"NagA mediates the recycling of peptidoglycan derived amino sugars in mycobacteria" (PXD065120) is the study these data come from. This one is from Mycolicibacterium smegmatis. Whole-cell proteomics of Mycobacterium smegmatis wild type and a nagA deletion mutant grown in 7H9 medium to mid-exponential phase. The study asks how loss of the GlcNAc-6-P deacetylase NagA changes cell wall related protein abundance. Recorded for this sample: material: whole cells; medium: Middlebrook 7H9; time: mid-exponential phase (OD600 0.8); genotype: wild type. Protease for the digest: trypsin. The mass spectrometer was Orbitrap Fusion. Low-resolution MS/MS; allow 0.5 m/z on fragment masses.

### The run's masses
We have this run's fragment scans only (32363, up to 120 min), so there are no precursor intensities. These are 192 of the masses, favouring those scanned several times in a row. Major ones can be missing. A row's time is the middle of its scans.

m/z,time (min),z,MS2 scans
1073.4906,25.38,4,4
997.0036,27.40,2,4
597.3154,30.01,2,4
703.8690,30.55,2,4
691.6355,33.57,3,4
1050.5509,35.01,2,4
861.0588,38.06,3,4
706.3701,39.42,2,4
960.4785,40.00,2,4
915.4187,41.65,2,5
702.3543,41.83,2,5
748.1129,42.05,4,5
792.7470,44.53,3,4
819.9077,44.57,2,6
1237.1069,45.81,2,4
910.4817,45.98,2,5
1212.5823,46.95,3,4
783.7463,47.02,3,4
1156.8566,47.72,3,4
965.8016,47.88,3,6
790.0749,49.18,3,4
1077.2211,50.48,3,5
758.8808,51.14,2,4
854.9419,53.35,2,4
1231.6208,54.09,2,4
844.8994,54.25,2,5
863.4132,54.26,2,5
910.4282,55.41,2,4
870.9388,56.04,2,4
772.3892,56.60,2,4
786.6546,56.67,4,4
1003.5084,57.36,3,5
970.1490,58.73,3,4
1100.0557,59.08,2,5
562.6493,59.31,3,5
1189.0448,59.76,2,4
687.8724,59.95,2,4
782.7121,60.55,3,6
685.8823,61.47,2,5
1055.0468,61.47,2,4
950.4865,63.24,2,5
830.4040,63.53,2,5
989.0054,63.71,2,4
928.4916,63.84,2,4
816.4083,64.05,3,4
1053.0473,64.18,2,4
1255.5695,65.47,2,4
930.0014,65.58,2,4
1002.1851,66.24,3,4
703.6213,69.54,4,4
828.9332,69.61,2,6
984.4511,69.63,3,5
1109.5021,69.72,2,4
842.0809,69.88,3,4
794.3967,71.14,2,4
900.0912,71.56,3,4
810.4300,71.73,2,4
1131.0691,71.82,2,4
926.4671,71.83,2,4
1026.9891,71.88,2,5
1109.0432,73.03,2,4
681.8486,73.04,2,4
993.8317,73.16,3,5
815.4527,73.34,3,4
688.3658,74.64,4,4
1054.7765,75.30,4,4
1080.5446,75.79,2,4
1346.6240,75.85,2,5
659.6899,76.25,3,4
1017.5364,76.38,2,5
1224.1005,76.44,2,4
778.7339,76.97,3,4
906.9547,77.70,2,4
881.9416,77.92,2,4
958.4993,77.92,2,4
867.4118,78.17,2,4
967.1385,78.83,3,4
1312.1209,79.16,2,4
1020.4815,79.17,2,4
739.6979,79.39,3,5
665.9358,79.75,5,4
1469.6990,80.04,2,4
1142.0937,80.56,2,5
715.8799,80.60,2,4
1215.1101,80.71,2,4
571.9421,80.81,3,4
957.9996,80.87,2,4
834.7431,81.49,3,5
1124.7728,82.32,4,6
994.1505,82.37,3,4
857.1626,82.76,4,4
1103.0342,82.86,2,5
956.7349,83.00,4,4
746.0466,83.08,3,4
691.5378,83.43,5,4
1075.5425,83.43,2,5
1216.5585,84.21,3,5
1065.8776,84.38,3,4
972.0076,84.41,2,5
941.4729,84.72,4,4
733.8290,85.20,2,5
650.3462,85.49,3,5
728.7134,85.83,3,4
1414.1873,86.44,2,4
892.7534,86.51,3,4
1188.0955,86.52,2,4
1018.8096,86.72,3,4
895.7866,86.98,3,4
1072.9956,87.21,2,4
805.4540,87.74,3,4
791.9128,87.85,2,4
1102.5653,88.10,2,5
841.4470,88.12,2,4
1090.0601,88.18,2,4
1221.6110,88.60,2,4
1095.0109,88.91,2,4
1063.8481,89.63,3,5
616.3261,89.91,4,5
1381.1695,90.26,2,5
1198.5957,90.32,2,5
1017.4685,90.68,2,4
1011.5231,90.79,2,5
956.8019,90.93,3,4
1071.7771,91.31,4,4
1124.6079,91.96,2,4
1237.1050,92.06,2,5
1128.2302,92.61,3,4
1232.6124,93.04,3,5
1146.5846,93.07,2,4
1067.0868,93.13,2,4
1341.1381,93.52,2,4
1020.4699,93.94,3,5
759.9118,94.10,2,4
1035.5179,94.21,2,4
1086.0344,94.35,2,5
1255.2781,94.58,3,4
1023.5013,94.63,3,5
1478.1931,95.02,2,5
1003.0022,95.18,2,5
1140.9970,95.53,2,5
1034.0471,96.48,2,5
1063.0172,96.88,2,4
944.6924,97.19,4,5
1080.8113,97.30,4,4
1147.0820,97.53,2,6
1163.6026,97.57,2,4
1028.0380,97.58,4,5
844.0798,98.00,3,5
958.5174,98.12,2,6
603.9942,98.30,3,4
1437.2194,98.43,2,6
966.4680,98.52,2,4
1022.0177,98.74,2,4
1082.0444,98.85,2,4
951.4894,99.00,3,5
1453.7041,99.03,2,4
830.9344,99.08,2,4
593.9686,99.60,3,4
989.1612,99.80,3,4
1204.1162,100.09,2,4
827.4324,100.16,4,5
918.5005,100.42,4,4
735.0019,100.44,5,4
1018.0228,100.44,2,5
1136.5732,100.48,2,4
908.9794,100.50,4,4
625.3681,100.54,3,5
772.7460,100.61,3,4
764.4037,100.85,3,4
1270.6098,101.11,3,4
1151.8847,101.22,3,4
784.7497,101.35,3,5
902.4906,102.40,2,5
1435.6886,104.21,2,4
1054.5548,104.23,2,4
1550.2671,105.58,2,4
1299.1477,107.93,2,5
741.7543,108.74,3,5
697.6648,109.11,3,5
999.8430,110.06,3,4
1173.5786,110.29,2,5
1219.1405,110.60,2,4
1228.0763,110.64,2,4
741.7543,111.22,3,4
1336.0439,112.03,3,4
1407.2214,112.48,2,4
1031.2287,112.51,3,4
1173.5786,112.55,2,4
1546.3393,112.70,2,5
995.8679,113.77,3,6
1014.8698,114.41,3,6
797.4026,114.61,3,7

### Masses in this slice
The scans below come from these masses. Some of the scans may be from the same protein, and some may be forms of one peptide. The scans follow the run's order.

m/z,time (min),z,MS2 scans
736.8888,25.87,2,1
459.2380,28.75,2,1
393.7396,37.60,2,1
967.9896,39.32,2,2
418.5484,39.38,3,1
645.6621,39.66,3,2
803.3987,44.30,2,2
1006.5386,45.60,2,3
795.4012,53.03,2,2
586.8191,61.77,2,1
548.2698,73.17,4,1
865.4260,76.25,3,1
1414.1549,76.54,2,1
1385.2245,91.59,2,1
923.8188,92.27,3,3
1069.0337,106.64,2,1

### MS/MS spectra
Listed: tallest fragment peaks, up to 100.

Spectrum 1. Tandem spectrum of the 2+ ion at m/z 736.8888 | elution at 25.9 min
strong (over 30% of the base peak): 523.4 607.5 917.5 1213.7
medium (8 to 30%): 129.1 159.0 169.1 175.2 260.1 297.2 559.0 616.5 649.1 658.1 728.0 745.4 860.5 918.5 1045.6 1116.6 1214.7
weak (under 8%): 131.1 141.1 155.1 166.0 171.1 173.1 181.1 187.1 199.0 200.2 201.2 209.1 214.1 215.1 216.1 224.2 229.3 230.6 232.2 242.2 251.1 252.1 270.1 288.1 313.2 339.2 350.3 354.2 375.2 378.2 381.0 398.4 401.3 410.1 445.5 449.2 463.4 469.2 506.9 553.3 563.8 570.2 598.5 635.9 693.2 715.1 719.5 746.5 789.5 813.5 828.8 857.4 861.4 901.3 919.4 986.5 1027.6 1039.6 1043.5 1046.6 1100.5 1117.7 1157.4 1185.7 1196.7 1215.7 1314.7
Fragment ions: 175.2 = y1 +R | 288.1 = y2 +L | 401.3 = y3 +I | 616.5 = y5 +SQ | 745.4 = y6 +E | 860.5 = y7 +D | 917.5 = y8 +G | 1045.6 = y9 +K | 523.4 = y9^2+ | 1116.6 = y10 +A | 559.0 = y10^2+ | 1213.7 = y11 +P | 607.5 = y11^2+ | 1314.7 = y12 +T | 658.1 = y12^2+ | 159.0 = b2 +SA | 260.1 = b3 +T | 1196.7 = y11-NH3 | 649.1 = y12-H2O^2+ | 141.1 = b2-H2O | 242.2 = b3-H2O | 131.1 = a2 | 728.0 = prec-H2O^2+ | 746.5 = y6 isotope | 861.4 = y7 isotope | 918.5 = y8 isotope | 1046.6 = y9 isotope | 1117.7 = y10 isotope | 1214.7 = y11 isotope
ID: SATPAKGDESQILR (prob. 99%)
From: Multifunctional 2-oxoglutarate metabolism enzyme (kgd, A0R2B1)

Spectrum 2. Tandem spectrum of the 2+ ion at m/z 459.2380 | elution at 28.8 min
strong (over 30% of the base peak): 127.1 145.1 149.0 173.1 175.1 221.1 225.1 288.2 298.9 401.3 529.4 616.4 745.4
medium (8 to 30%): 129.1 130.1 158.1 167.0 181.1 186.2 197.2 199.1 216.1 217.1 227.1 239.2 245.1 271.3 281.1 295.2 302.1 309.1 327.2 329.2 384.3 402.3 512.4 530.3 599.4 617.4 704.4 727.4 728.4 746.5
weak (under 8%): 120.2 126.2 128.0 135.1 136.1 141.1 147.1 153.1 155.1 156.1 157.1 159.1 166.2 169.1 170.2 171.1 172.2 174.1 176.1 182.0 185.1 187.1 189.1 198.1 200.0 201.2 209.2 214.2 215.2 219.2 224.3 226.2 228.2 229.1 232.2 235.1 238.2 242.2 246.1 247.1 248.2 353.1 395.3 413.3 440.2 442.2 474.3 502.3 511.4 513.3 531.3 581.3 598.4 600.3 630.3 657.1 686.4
Relative to scan 1, the neutral mass is about 555.30 Da lighter. The peaks in common include scan 1's y1, y2, y3, y5 and y6.
Fragment ions: 175.1 = y1 +R | 288.2 = y2 +L | 401.3 = y3 +I | 529.4 = y4 +Q | 616.4 = y5 +S | 745.4 = y6 +E | 173.1 = b2 +GD | 302.1 = b3 +E | 630.3 = b6 +SQI | 158.1 = y1-NH3 | 384.3 = y3-NH3 | 512.4 = y4-NH3 | 598.4 = y5-H2O | 599.4 = y5-NH3 | 727.4 = y6-H2O | 155.1 = b2-H2O | 145.1 = a2 | 402.3 = y3 isotope | 513.3 = y4-NH3 isotope | 530.3 = y4 isotope | 600.3 = y5-NH3 isotope | 617.4 = y5 isotope | 746.5 = y6 isotope
ID: GDESQILR (prob. 99%)
From: Multifunctional 2-oxoglutarate metabolism enzyme (kgd, A0R2B1)

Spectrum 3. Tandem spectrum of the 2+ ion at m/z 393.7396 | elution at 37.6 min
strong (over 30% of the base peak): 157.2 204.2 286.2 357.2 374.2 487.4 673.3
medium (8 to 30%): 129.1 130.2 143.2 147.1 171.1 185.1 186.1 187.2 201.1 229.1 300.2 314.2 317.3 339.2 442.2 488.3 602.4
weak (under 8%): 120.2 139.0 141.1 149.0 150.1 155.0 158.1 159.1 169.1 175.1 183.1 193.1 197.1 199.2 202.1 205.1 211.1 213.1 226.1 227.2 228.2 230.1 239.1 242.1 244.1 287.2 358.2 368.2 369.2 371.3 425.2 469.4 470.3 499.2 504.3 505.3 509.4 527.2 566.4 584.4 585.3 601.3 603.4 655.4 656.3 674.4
Fragment ions: 147.1 = y1 +K | 204.2 = y2 +G | 317.3 = y3 +I | 374.2 = y4 +G | 487.4 = y5 +L | 602.4 = y6 +D | 673.3 = y7 +A | 185.1 = b2 +IA | 300.2 = b3 +D | 129.1 = y1-H2O | 469.4 = y5-H2O | 584.4 = y6-H2O | 655.4 = y7-H2O | 157.2 = a2 | 488.3 = y5 isotope | 603.4 = y6 isotope | 656.3 = y7-H2O isotope | 674.4 = y7 isotope
ID: IADLGIGK (prob. 99%)
From: Multifunctional 2-oxoglutarate metabolism enzyme (kgd, A0R2B1)

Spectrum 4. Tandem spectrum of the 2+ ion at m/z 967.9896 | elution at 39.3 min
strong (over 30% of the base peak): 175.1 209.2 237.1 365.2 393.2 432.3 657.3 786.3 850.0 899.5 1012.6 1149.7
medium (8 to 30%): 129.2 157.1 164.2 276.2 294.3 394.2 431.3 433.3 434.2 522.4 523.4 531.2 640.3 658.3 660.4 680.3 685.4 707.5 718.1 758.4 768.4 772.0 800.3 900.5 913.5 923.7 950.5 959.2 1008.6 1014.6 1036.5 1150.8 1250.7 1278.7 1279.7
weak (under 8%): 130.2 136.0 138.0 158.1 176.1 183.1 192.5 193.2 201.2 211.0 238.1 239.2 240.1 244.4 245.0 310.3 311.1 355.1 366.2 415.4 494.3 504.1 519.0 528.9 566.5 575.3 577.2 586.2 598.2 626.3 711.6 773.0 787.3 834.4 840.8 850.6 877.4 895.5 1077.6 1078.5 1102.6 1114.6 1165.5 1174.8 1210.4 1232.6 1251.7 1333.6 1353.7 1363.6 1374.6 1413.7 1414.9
Fragment ions: 175.1 = y1 +R | 431.3 = y3 +QQ | 657.3 = y5 +PE | 899.5 = y7 +LE | 1012.6 = y8 +I | 1149.7 = y9 +H | 1250.7 = y10 +T | 1413.7 = y11 +Y | 707.5 = y11^2+ | 772.0 = y12^2+ +E | 850.0 = y14^2+ +GV | 237.1 = b2 +HV | 294.3 = b3 +G | 393.2 = b4 +V | 522.4 = b5 +E | 685.4 = b6 +Y | 1036.5 = b9 +THI | 1278.7 = b11 +LE | 157.1 = y1-H2O | 640.3 = y5-NH3 | 1232.6 = y10-H2O | 276.2 = b3-H2O | 209.2 = a2 | 365.2 = a4 | 494.3 = a5 | 758.4 = a7 | 895.5 = a8 | 1008.6 = a9 | 768.4 = b7-H2O or y6-H2O | 786.3 = y6 or b7 | 959.2 = prec-H2O^2+ | 136.0 = imm(Y) | 394.2 = b4 isotope | 523.4 = b5 isotope | 658.3 = y5 isotope | 900.5 = y7 isotope | 1150.8 = y9 isotope | 1251.7 = y10 isotope | 1279.7 = b11 isotope | 1414.9 = y11 isotope
ID: HVGVEYTHILEPEQQR (prob. 99%)
From: Multifunctional 2-oxoglutarate metabolism enzyme (kgd, A0R2B1)

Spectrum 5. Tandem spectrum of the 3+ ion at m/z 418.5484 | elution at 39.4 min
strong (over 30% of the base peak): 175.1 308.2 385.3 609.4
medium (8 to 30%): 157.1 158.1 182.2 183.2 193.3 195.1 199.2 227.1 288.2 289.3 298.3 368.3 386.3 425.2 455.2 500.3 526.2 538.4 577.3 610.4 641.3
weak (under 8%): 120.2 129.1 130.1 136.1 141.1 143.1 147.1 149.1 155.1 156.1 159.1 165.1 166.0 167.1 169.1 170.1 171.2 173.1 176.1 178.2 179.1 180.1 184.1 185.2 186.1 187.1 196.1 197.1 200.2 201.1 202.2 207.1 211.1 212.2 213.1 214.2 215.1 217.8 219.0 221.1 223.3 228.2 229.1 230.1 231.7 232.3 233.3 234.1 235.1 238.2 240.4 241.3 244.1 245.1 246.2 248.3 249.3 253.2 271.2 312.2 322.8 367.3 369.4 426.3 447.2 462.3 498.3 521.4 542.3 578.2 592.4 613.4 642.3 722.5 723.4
Fragment ions: 175.1 = y1 +R | 288.2 = y2 +L | 385.3 = y3 +P | 193.3 = y3^2+ | 500.3 = y4 +D | 613.4 = y5 +I | 195.1 = b2 +GH | 308.2 = b3 +L | 455.2 = b4 +M[Oxidation] | 526.2 = b5 +A | 641.3 = b6 +D | 157.1 = y1-H2O | 368.3 = y3-NH3 | 298.3 = y5-H2O^2+ | 167.1 = a2 | 369.4 = y3-NH3 isotope | 386.3 = y3 isotope | 642.3 = b6 isotope
ID: GHLM[Oxidation]ADIDPLR (prob. 99%)
From: Multifunctional 2-oxoglutarate metabolism enzyme (kgd, A0R2B1)

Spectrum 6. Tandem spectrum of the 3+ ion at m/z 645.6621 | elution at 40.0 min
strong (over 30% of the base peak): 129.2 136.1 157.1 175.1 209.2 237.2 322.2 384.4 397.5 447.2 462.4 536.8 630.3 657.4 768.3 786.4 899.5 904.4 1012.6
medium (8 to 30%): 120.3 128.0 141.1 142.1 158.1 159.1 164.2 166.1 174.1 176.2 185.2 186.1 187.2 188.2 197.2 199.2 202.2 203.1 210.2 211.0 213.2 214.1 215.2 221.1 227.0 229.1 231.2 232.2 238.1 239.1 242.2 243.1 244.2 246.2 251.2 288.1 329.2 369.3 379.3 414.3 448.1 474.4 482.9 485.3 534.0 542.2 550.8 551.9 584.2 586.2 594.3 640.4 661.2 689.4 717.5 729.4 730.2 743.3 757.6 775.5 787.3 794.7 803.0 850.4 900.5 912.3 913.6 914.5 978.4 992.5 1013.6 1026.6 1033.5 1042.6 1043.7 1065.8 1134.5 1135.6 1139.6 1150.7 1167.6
The same neutral mass as scan 4, at another charge. The peaks in common include scan 4's b2, y1, y5, y7 and y8.
Fragment ions: 175.1 = y1 +R | 657.4 = y5 | 899.5 = y7 +LE | 1012.6 = y8 +I | 237.2 = b2 +HV | 197.2 = b4^2+ +GV | 462.4 = b8^2+ | 157.1 = y1-H2O | 209.2 = a2 | 786.4 = y6 or b7 | 136.1 = imm(Y) | 900.5 = y7 isotope | 1013.6 = y8 isotope
ID: HVGVEYTHILEPEQQR (prob. 90%)
From: Multifunctional 2-oxoglutarate metabolism enzyme (kgd, A0R2B1)

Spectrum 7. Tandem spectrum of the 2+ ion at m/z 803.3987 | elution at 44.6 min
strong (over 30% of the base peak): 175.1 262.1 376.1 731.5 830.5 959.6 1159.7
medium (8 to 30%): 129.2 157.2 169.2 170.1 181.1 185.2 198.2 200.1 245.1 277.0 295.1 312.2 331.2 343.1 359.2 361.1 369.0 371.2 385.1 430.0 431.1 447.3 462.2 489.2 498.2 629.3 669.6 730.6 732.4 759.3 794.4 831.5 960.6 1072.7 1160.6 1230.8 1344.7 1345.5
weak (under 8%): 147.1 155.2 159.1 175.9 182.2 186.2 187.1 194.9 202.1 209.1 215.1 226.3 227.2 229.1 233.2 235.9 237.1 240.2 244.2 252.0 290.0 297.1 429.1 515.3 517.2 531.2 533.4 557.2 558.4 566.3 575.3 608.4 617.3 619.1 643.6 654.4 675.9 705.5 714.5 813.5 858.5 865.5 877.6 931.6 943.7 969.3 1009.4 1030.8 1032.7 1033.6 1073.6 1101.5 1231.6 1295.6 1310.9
Fragment ions: 175.1 = y1 +R | 361.1 = y3 +SV | 462.2 = y4 +T | 533.4 = y5 +A | 731.5 = y7 +PT | 830.5 = y8 +V | 959.6 = y9 +E | 1072.7 = y10 +L | 1159.7 = y11 +S | 1230.8 = y12 +A | 1344.7 = y13 +N | 262.1 = b2 +NM[Oxidation] | 376.1 = b3 +N | 447.3 = b4 +A | 1073.6 = b10 | 157.2 = y1-H2O | 515.3 = y5-H2O | 617.3 = y6-NH3 | 714.5 = y7-NH3 | 813.5 = y8-NH3 | 244.2 = b2-H2O | 245.1 = b2-NH3 | 359.2 = b3-NH3 | 429.1 = b4-H2O | 517.2 = b5-NH3 | 629.3 = b6-H2O | 759.3 = b7-NH3 | 858.5 = b8-NH3 | 794.4 = prec-H2O^2+ | 732.4 = y7 isotope | 831.5 = y8 isotope | 960.6 = y9 isotope | 1160.6 = y11 isotope | 1231.6 = y12 isotope | 1345.5 = y13 isotope
ID: NM[Oxidation]NASLEVPTATSVR (prob. 99%)
From: Multifunctional 2-oxoglutarate metabolism enzyme (kgd, A0R2B1)

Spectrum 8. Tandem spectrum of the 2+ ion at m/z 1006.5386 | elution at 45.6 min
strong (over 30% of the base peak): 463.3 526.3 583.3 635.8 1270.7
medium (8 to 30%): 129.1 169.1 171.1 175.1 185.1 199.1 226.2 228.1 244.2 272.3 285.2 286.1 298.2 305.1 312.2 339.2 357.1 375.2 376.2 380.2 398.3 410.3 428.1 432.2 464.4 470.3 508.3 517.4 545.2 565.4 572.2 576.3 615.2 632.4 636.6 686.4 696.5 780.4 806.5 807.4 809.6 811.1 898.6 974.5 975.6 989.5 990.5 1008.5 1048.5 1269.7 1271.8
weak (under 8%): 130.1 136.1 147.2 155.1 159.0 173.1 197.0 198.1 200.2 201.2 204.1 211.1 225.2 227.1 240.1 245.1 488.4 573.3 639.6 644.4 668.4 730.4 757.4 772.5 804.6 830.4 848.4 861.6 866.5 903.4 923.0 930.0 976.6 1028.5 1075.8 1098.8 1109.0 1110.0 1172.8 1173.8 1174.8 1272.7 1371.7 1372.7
Fragment ions: 147.2 = y1 +K | 244.2 = y2 +P | 470.3 = y4 +PE | 806.5 = y8 | 974.5 = y10 +PA | 1075.8 = y11 +T | 1172.8 = y12 +P | 1269.7 = y13 +P | 635.8 = y13^2+ | 375.2 = b4 | 129.1 = y1-H2O | 226.2 = y2-H2O | 185.1 = b2-H2O | 357.1 = b4-H2O | 428.1 = b5-H2O | 175.1 = a2
ID: TTTAAPVTPPTPAPAPAPEPK (prob. 90%)
From: Multifunctional 2-oxoglutarate metabolism enzyme (kgd, A0R2B1)

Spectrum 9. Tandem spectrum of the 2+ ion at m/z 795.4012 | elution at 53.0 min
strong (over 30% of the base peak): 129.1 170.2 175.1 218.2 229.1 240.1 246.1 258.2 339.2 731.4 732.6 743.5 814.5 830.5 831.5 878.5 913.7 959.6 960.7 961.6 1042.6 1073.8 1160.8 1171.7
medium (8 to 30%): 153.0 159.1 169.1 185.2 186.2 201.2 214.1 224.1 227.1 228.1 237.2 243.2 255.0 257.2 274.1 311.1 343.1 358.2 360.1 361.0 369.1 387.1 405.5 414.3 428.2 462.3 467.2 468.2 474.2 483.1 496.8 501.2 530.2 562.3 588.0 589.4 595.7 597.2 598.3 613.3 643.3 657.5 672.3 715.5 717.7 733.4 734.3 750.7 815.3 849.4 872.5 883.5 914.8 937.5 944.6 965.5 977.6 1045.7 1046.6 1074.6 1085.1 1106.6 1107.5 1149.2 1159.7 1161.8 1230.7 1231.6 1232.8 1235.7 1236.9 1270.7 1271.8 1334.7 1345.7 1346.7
Against scan 7, this peptide measures about 15.99 Da lighter. Recurring here: that scan's y1, y4, y7, y8, y9, y11 and y12. Shifted by that mass: that scan's b2 to 246.1, b3 to 360.1.
Fragment ions: 175.1 = y1 +R | 274.1 = y2 +V | 462.3 = y4 +TS | 731.4 = y7 +PTA | 830.5 = y8 +V | 959.6 = y9 +E | 1159.7 = y11 +SL | 1230.7 = y12 +A | 246.1 = b2 +NM | 360.1 = b3 +N | 257.2 = y2-NH3 | 228.1 = b2-H2O | 229.1 = b2-NH3 | 343.1 = b3-NH3 | 501.2 = b5-NH3 | 613.3 = b6-H2O | 218.2 = a2
ID: NMNASLEVPTATSVR (prob. 99%)
From: Multifunctional 2-oxoglutarate metabolism enzyme (kgd, A0R2B1)

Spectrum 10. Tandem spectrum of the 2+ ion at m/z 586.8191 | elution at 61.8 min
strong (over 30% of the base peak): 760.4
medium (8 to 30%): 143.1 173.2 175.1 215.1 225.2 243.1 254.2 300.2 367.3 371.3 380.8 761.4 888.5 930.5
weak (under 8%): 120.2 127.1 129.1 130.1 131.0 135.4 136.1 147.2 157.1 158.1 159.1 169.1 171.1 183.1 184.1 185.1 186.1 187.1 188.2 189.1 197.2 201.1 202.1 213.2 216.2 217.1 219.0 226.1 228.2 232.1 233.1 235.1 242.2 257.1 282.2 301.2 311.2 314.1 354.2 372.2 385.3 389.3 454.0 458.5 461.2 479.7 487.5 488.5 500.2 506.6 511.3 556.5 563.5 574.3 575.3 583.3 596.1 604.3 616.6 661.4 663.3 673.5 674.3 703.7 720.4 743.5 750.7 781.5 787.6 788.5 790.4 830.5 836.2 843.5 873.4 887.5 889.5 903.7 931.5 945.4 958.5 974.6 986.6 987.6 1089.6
Fragment ions: 175.1 = y1 +R | 371.3 = y3 +PV | 500.2 = y4 +E | 663.3 = y5 +Y | 760.4 = y6 +P | 380.8 = y6^2+ | 930.5 = y8 +GI | 243.1 = b2 +EL | 300.2 = b3 +G | 673.5 = b6 +IPY | 157.1 = y1-H2O | 354.2 = y3-NH3 | 743.5 = y6-NH3 | 225.2 = b2-H2O | 282.2 = b3-H2O | 215.1 = a2 | 385.3 = a4 | 136.1 = imm(Y) | 372.2 = y3 isotope | 761.4 = y6 isotope | 931.5 = y8 isotope
ID: ELGIPYEPVR (prob. 99%)
From: Multifunctional 2-oxoglutarate metabolism enzyme (kgd, A0R2B1)

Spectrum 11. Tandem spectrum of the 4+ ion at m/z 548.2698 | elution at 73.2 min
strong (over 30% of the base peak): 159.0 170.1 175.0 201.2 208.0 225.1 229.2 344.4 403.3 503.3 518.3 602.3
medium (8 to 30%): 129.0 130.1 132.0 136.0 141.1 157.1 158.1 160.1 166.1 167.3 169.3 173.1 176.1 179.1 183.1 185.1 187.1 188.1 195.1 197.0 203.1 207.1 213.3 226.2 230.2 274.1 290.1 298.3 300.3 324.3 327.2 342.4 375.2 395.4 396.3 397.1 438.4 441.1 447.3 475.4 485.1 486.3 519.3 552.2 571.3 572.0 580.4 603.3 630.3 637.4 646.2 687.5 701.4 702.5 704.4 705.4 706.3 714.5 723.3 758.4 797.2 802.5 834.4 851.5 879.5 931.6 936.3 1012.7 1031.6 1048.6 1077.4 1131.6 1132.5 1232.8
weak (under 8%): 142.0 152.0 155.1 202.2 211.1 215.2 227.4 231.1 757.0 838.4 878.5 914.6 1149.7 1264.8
Fragment ions: 175.0 = y1 +R | 290.1 = y2 +D | 403.3 = y3 +L | 518.3 = y4 +D | 704.4 = y5 +W | 1031.6 = y8 +LTL | 225.1 = b2 +SH | 878.5 = b8 | 580.4 = b11^2+ +SHG | 687.5 = b13^2+ +LT | 157.1 = y1-H2O | 158.1 = y1-NH3 | 207.1 = b2-H2O | 159.0 = imm(W) | 519.3 = y4 isotope
ID: SHPDLDVNSHGLTLWDLDR (prob. 99%)
From: Multifunctional 2-oxoglutarate metabolism enzyme (kgd, A0R2B1)

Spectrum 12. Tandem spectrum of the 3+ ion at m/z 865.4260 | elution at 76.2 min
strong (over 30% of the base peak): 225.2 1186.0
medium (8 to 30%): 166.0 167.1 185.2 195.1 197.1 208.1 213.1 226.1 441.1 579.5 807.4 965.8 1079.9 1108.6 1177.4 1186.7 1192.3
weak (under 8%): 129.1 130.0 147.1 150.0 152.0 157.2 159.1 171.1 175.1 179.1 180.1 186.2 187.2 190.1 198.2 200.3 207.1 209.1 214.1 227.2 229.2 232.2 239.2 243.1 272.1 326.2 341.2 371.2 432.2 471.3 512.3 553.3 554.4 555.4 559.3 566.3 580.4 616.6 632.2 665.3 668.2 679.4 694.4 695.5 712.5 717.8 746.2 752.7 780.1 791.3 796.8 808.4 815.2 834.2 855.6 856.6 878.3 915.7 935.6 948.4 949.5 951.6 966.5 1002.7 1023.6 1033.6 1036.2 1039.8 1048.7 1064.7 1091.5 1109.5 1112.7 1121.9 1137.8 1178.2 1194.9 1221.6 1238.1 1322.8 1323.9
Relative to scan 11, the neutral mass is about 404.21 Da heavier. Recurring here: scan 11's b2. Shifted by that mass: scan 11's y1 to 579.5 (y4 here), y2 to 694.4 (y5 here), y3 to 807.4 (y6 here), y5 to 1108.6 (y8 here).
Fragment ions: 147.1 = y1 +K | 579.5 = y4 +REF | 694.4 = y5 +D | 807.4 = y6 +L | 1108.6 = y8 +WD | 1221.6 = y9 +L | 1322.8 = y10 +T | 965.8 = y16^2+ | 1079.9 = y18^2+ +LD | 1186.0 = y20^2+ +PD | 225.2 = b2 +SH | 665.3 = b6 | 208.1 = b2-NH3 | 197.1 = a2 | 159.1 = imm(W) | 808.4 = y6 isotope | 1109.5 = y8 isotope | 1323.9 = y10 isotope
ID: SHPDLDVNSHGLTLWDLDREFK (prob. 99%)
From: Multifunctional 2-oxoglutarate metabolism enzyme (kgd, A0R2B1)

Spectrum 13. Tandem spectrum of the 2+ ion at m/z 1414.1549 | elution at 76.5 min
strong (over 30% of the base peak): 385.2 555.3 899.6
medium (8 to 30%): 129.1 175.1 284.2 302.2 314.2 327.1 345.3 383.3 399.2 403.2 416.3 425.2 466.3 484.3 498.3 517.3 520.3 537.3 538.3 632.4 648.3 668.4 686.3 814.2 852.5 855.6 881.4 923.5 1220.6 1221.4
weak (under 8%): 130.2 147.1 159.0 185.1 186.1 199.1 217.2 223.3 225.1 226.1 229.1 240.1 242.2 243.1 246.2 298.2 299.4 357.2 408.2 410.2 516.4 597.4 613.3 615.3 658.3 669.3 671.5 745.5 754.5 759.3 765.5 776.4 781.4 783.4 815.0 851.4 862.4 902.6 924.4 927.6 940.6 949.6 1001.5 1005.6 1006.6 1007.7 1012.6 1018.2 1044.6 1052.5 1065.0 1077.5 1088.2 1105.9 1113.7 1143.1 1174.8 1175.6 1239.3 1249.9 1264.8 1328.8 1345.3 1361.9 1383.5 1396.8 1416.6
Fragment ions: 175.1 = y1 +R | 520.3 = y4 +SEE | 648.3 = y6 +GA | 776.4 = y7 +Q | 923.5 = y8 +F | 1052.5 = y9 +E | 1220.6 = y11 +PA | 1383.5 = y12 +Y | 615.3 = b6 | 686.3 = b7 +A | 759.3 = y7-NH3 | 597.4 = b6-H2O | 668.4 = b7-H2O | 781.4 = b8-H2O | 217.2 = a2 | 345.3 = a3 | 658.3 = a7 | 1012.6 = a11 | 924.4 = y8 isotope | 1221.4 = y11 isotope
ID: LMQGQGAIIGAGAM[Oxidation]EYPAEFQGASEER (prob. 90%)
From: Multifunctional 2-oxoglutarate metabolism enzyme (kgd, A0R2B1)

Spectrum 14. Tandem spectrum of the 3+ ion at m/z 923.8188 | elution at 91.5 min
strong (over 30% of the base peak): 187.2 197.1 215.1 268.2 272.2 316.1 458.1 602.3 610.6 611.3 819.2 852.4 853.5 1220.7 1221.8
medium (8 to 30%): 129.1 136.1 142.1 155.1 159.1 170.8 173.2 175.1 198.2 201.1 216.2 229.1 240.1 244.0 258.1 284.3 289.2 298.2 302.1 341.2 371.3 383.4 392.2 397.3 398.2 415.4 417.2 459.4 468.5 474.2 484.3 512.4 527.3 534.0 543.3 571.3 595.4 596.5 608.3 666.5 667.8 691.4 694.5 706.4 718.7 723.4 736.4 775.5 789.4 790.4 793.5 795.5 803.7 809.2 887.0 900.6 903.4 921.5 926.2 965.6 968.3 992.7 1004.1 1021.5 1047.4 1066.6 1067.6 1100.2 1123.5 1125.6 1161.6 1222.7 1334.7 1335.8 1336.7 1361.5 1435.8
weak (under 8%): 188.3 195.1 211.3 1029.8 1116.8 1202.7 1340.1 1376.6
Fragment ions: 175.1 = y1 +R | 272.2 = y2 +P | 371.3 = y3 +V | 458.1 = y4 +S | 595.4 = y5 +H | 298.2 = y5^2+ | 694.5 = y6 +V | 795.5 = y7 +T | 965.6 = y9 +LG | 1066.6 = y10 +T | 534.0 = y10^2+ | 1123.5 = y11 +G | 1220.7 = y12 +P | 1047.4 = y21^2+ | 215.1 = b2 +LT | 415.4 = b4 +AE | 1021.5 = b10 | 1202.7 = y12-H2O | 197.1 = b2-H2O | 268.2 = b3-H2O | 397.3 = b4-H2O | 1116.8 = b11-H2O | 1029.8 = b21-H2O^2+ | 187.2 = a2 | 718.7 = y14^2+ or b14^2+ | 852.4 = y8 or b17^2+ | 1334.7 = y13 or b13 | 1435.8 = y14 or b14 | 1221.8 = y12 isotope
ID: LTAEDFSGVTISLTNPGTLGTVHSVPR (prob. 99%)
From: Multifunctional 2-oxoglutarate metabolism enzyme (kgd, A0R2B1)

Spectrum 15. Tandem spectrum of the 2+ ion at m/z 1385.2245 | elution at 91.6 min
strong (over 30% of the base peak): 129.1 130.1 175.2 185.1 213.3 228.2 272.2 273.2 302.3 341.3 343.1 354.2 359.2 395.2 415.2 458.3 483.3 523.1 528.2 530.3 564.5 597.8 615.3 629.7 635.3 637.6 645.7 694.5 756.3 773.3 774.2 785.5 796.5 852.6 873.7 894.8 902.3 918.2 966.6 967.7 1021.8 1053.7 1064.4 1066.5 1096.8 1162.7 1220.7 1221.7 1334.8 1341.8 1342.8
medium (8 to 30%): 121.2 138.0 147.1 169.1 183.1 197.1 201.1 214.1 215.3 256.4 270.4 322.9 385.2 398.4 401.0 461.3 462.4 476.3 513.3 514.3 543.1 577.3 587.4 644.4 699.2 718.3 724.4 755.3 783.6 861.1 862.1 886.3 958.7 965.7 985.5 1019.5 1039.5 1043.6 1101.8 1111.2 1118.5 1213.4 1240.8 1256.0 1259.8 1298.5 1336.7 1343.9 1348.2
The same neutral mass as scan 14, in a different charge state and at about the same time. The peaks in common include that scan's b4, y1, y2, y4, y6, y9, y10 and y12.
Fragment ions: 175.2 = y1 +R | 272.2 = y2 +P | 458.3 = y4 +SV | 694.5 = y6 +VH | 852.6 = y8 +GT | 965.7 = y9 +L | 1066.5 = y10 +T | 1220.7 = y12 +PG | 1334.8 = y13 +N | 215.3 = b2 +LT | 415.2 = b4 +AE | 530.3 = b5 +D | 1298.5 = b26^2+
ID: LTAEDFSGVTISLTNPGTLGTVHSVPR (prob. 99%)
From: Multifunctional 2-oxoglutarate metabolism enzyme (kgd, A0R2B1)

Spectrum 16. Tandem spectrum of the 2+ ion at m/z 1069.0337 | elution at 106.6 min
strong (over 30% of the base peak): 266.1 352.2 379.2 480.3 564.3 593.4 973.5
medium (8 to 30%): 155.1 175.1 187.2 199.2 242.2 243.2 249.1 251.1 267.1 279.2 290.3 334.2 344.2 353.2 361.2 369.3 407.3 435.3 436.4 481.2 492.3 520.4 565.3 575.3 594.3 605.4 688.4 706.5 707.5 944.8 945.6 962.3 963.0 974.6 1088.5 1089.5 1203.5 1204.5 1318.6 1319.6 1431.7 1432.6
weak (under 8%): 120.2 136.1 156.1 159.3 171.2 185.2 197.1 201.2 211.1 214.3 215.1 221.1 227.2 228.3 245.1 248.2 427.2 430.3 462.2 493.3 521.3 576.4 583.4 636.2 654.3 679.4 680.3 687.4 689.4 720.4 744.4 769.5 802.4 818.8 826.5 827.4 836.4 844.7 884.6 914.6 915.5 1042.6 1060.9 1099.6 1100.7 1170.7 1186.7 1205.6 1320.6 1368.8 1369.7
Fragment ions: 175.1 = y1 +R | 435.3 = y3 +IF | 564.3 = y4 +E | 679.4 = y5 +D | 826.5 = y6 +F | 973.5 = y7 +F | 1088.5 = y8 +D | 1203.5 = y9 +D | 1318.6 = y10 +D | 1431.7 = y11 +L | 962.3 = y15^2+ | 215.1 = b2 +TI | 352.2 = b3 +H | 480.3 = b4 +Q | 593.4 = b5 +L | 706.5 = b6 +L | 197.1 = b2-H2O | 334.2 = b3-H2O | 462.2 = b4-H2O | 575.3 = b5-H2O | 688.4 = b6-H2O | 802.4 = b7-NH3 | 187.2 = a2 | 120.2 = imm(F) | 353.2 = b3 isotope | 481.2 = b4 isotope | 594.3 = b5 isotope | 707.5 = b6 isotope | 827.4 = y6 isotope | 974.6 = y7 isotope | 1089.5 = y8 isotope | 1319.6 = y10 isotope
ID: TIHQLLLDDDFFDEIFR (prob. 99%)
From: Multifunctional 2-oxoglutarate metabolism enzyme (kgd, A0R2B1)

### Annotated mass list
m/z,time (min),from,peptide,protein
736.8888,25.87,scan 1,SATPAKGDESQILR,kgd
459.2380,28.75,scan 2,GDESQILR,kgd
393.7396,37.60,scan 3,IADLGIGK,kgd
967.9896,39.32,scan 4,HVGVEYTHILEPEQQR,kgd
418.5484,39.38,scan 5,GHLM[Oxidation]ADIDPLR,kgd
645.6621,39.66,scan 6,HVGVEYTHILEPEQQR,kgd
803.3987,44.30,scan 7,NM[Oxidation]NASLEVPTATSVR,kgd
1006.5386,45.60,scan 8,TTTAAPVTPPTPAPAPAPEPK,kgd
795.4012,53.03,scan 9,NMNASLEVPTATSVR,kgd
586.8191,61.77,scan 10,ELGIPYEPVR,kgd
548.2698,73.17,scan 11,SHPDLDVNSHGLTLWDLDR,kgd
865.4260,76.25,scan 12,SHPDLDVNSHGLTLWDLDREFK,kgd
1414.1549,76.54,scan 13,LMQGQGAIIGAGAM[Oxidation]EYPAEFQGASEER,kgd
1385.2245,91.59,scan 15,LTAEDFSGVTISLTNPGTLGTVHSVPR,kgd
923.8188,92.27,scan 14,LTAEDFSGVTISLTNPGTLGTVHSVPR,kgd
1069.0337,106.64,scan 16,TIHQLLLDDDFFDEIFR,kgd

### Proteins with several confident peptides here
- Scans 1, 2, 3, 4, 5, 6, 7, 8, 9, 10, 11, 12, 13, 14, 15 and 16: 13 peptides of Multifunctional 2-oxoglutarate metabolism enzyme (kgd, A0R2B1). These scans cover residues 54-74, 93-106, 115-129, 243-304, 328-354, 381-391, 399-420 and 446-461 of its 1227 residues.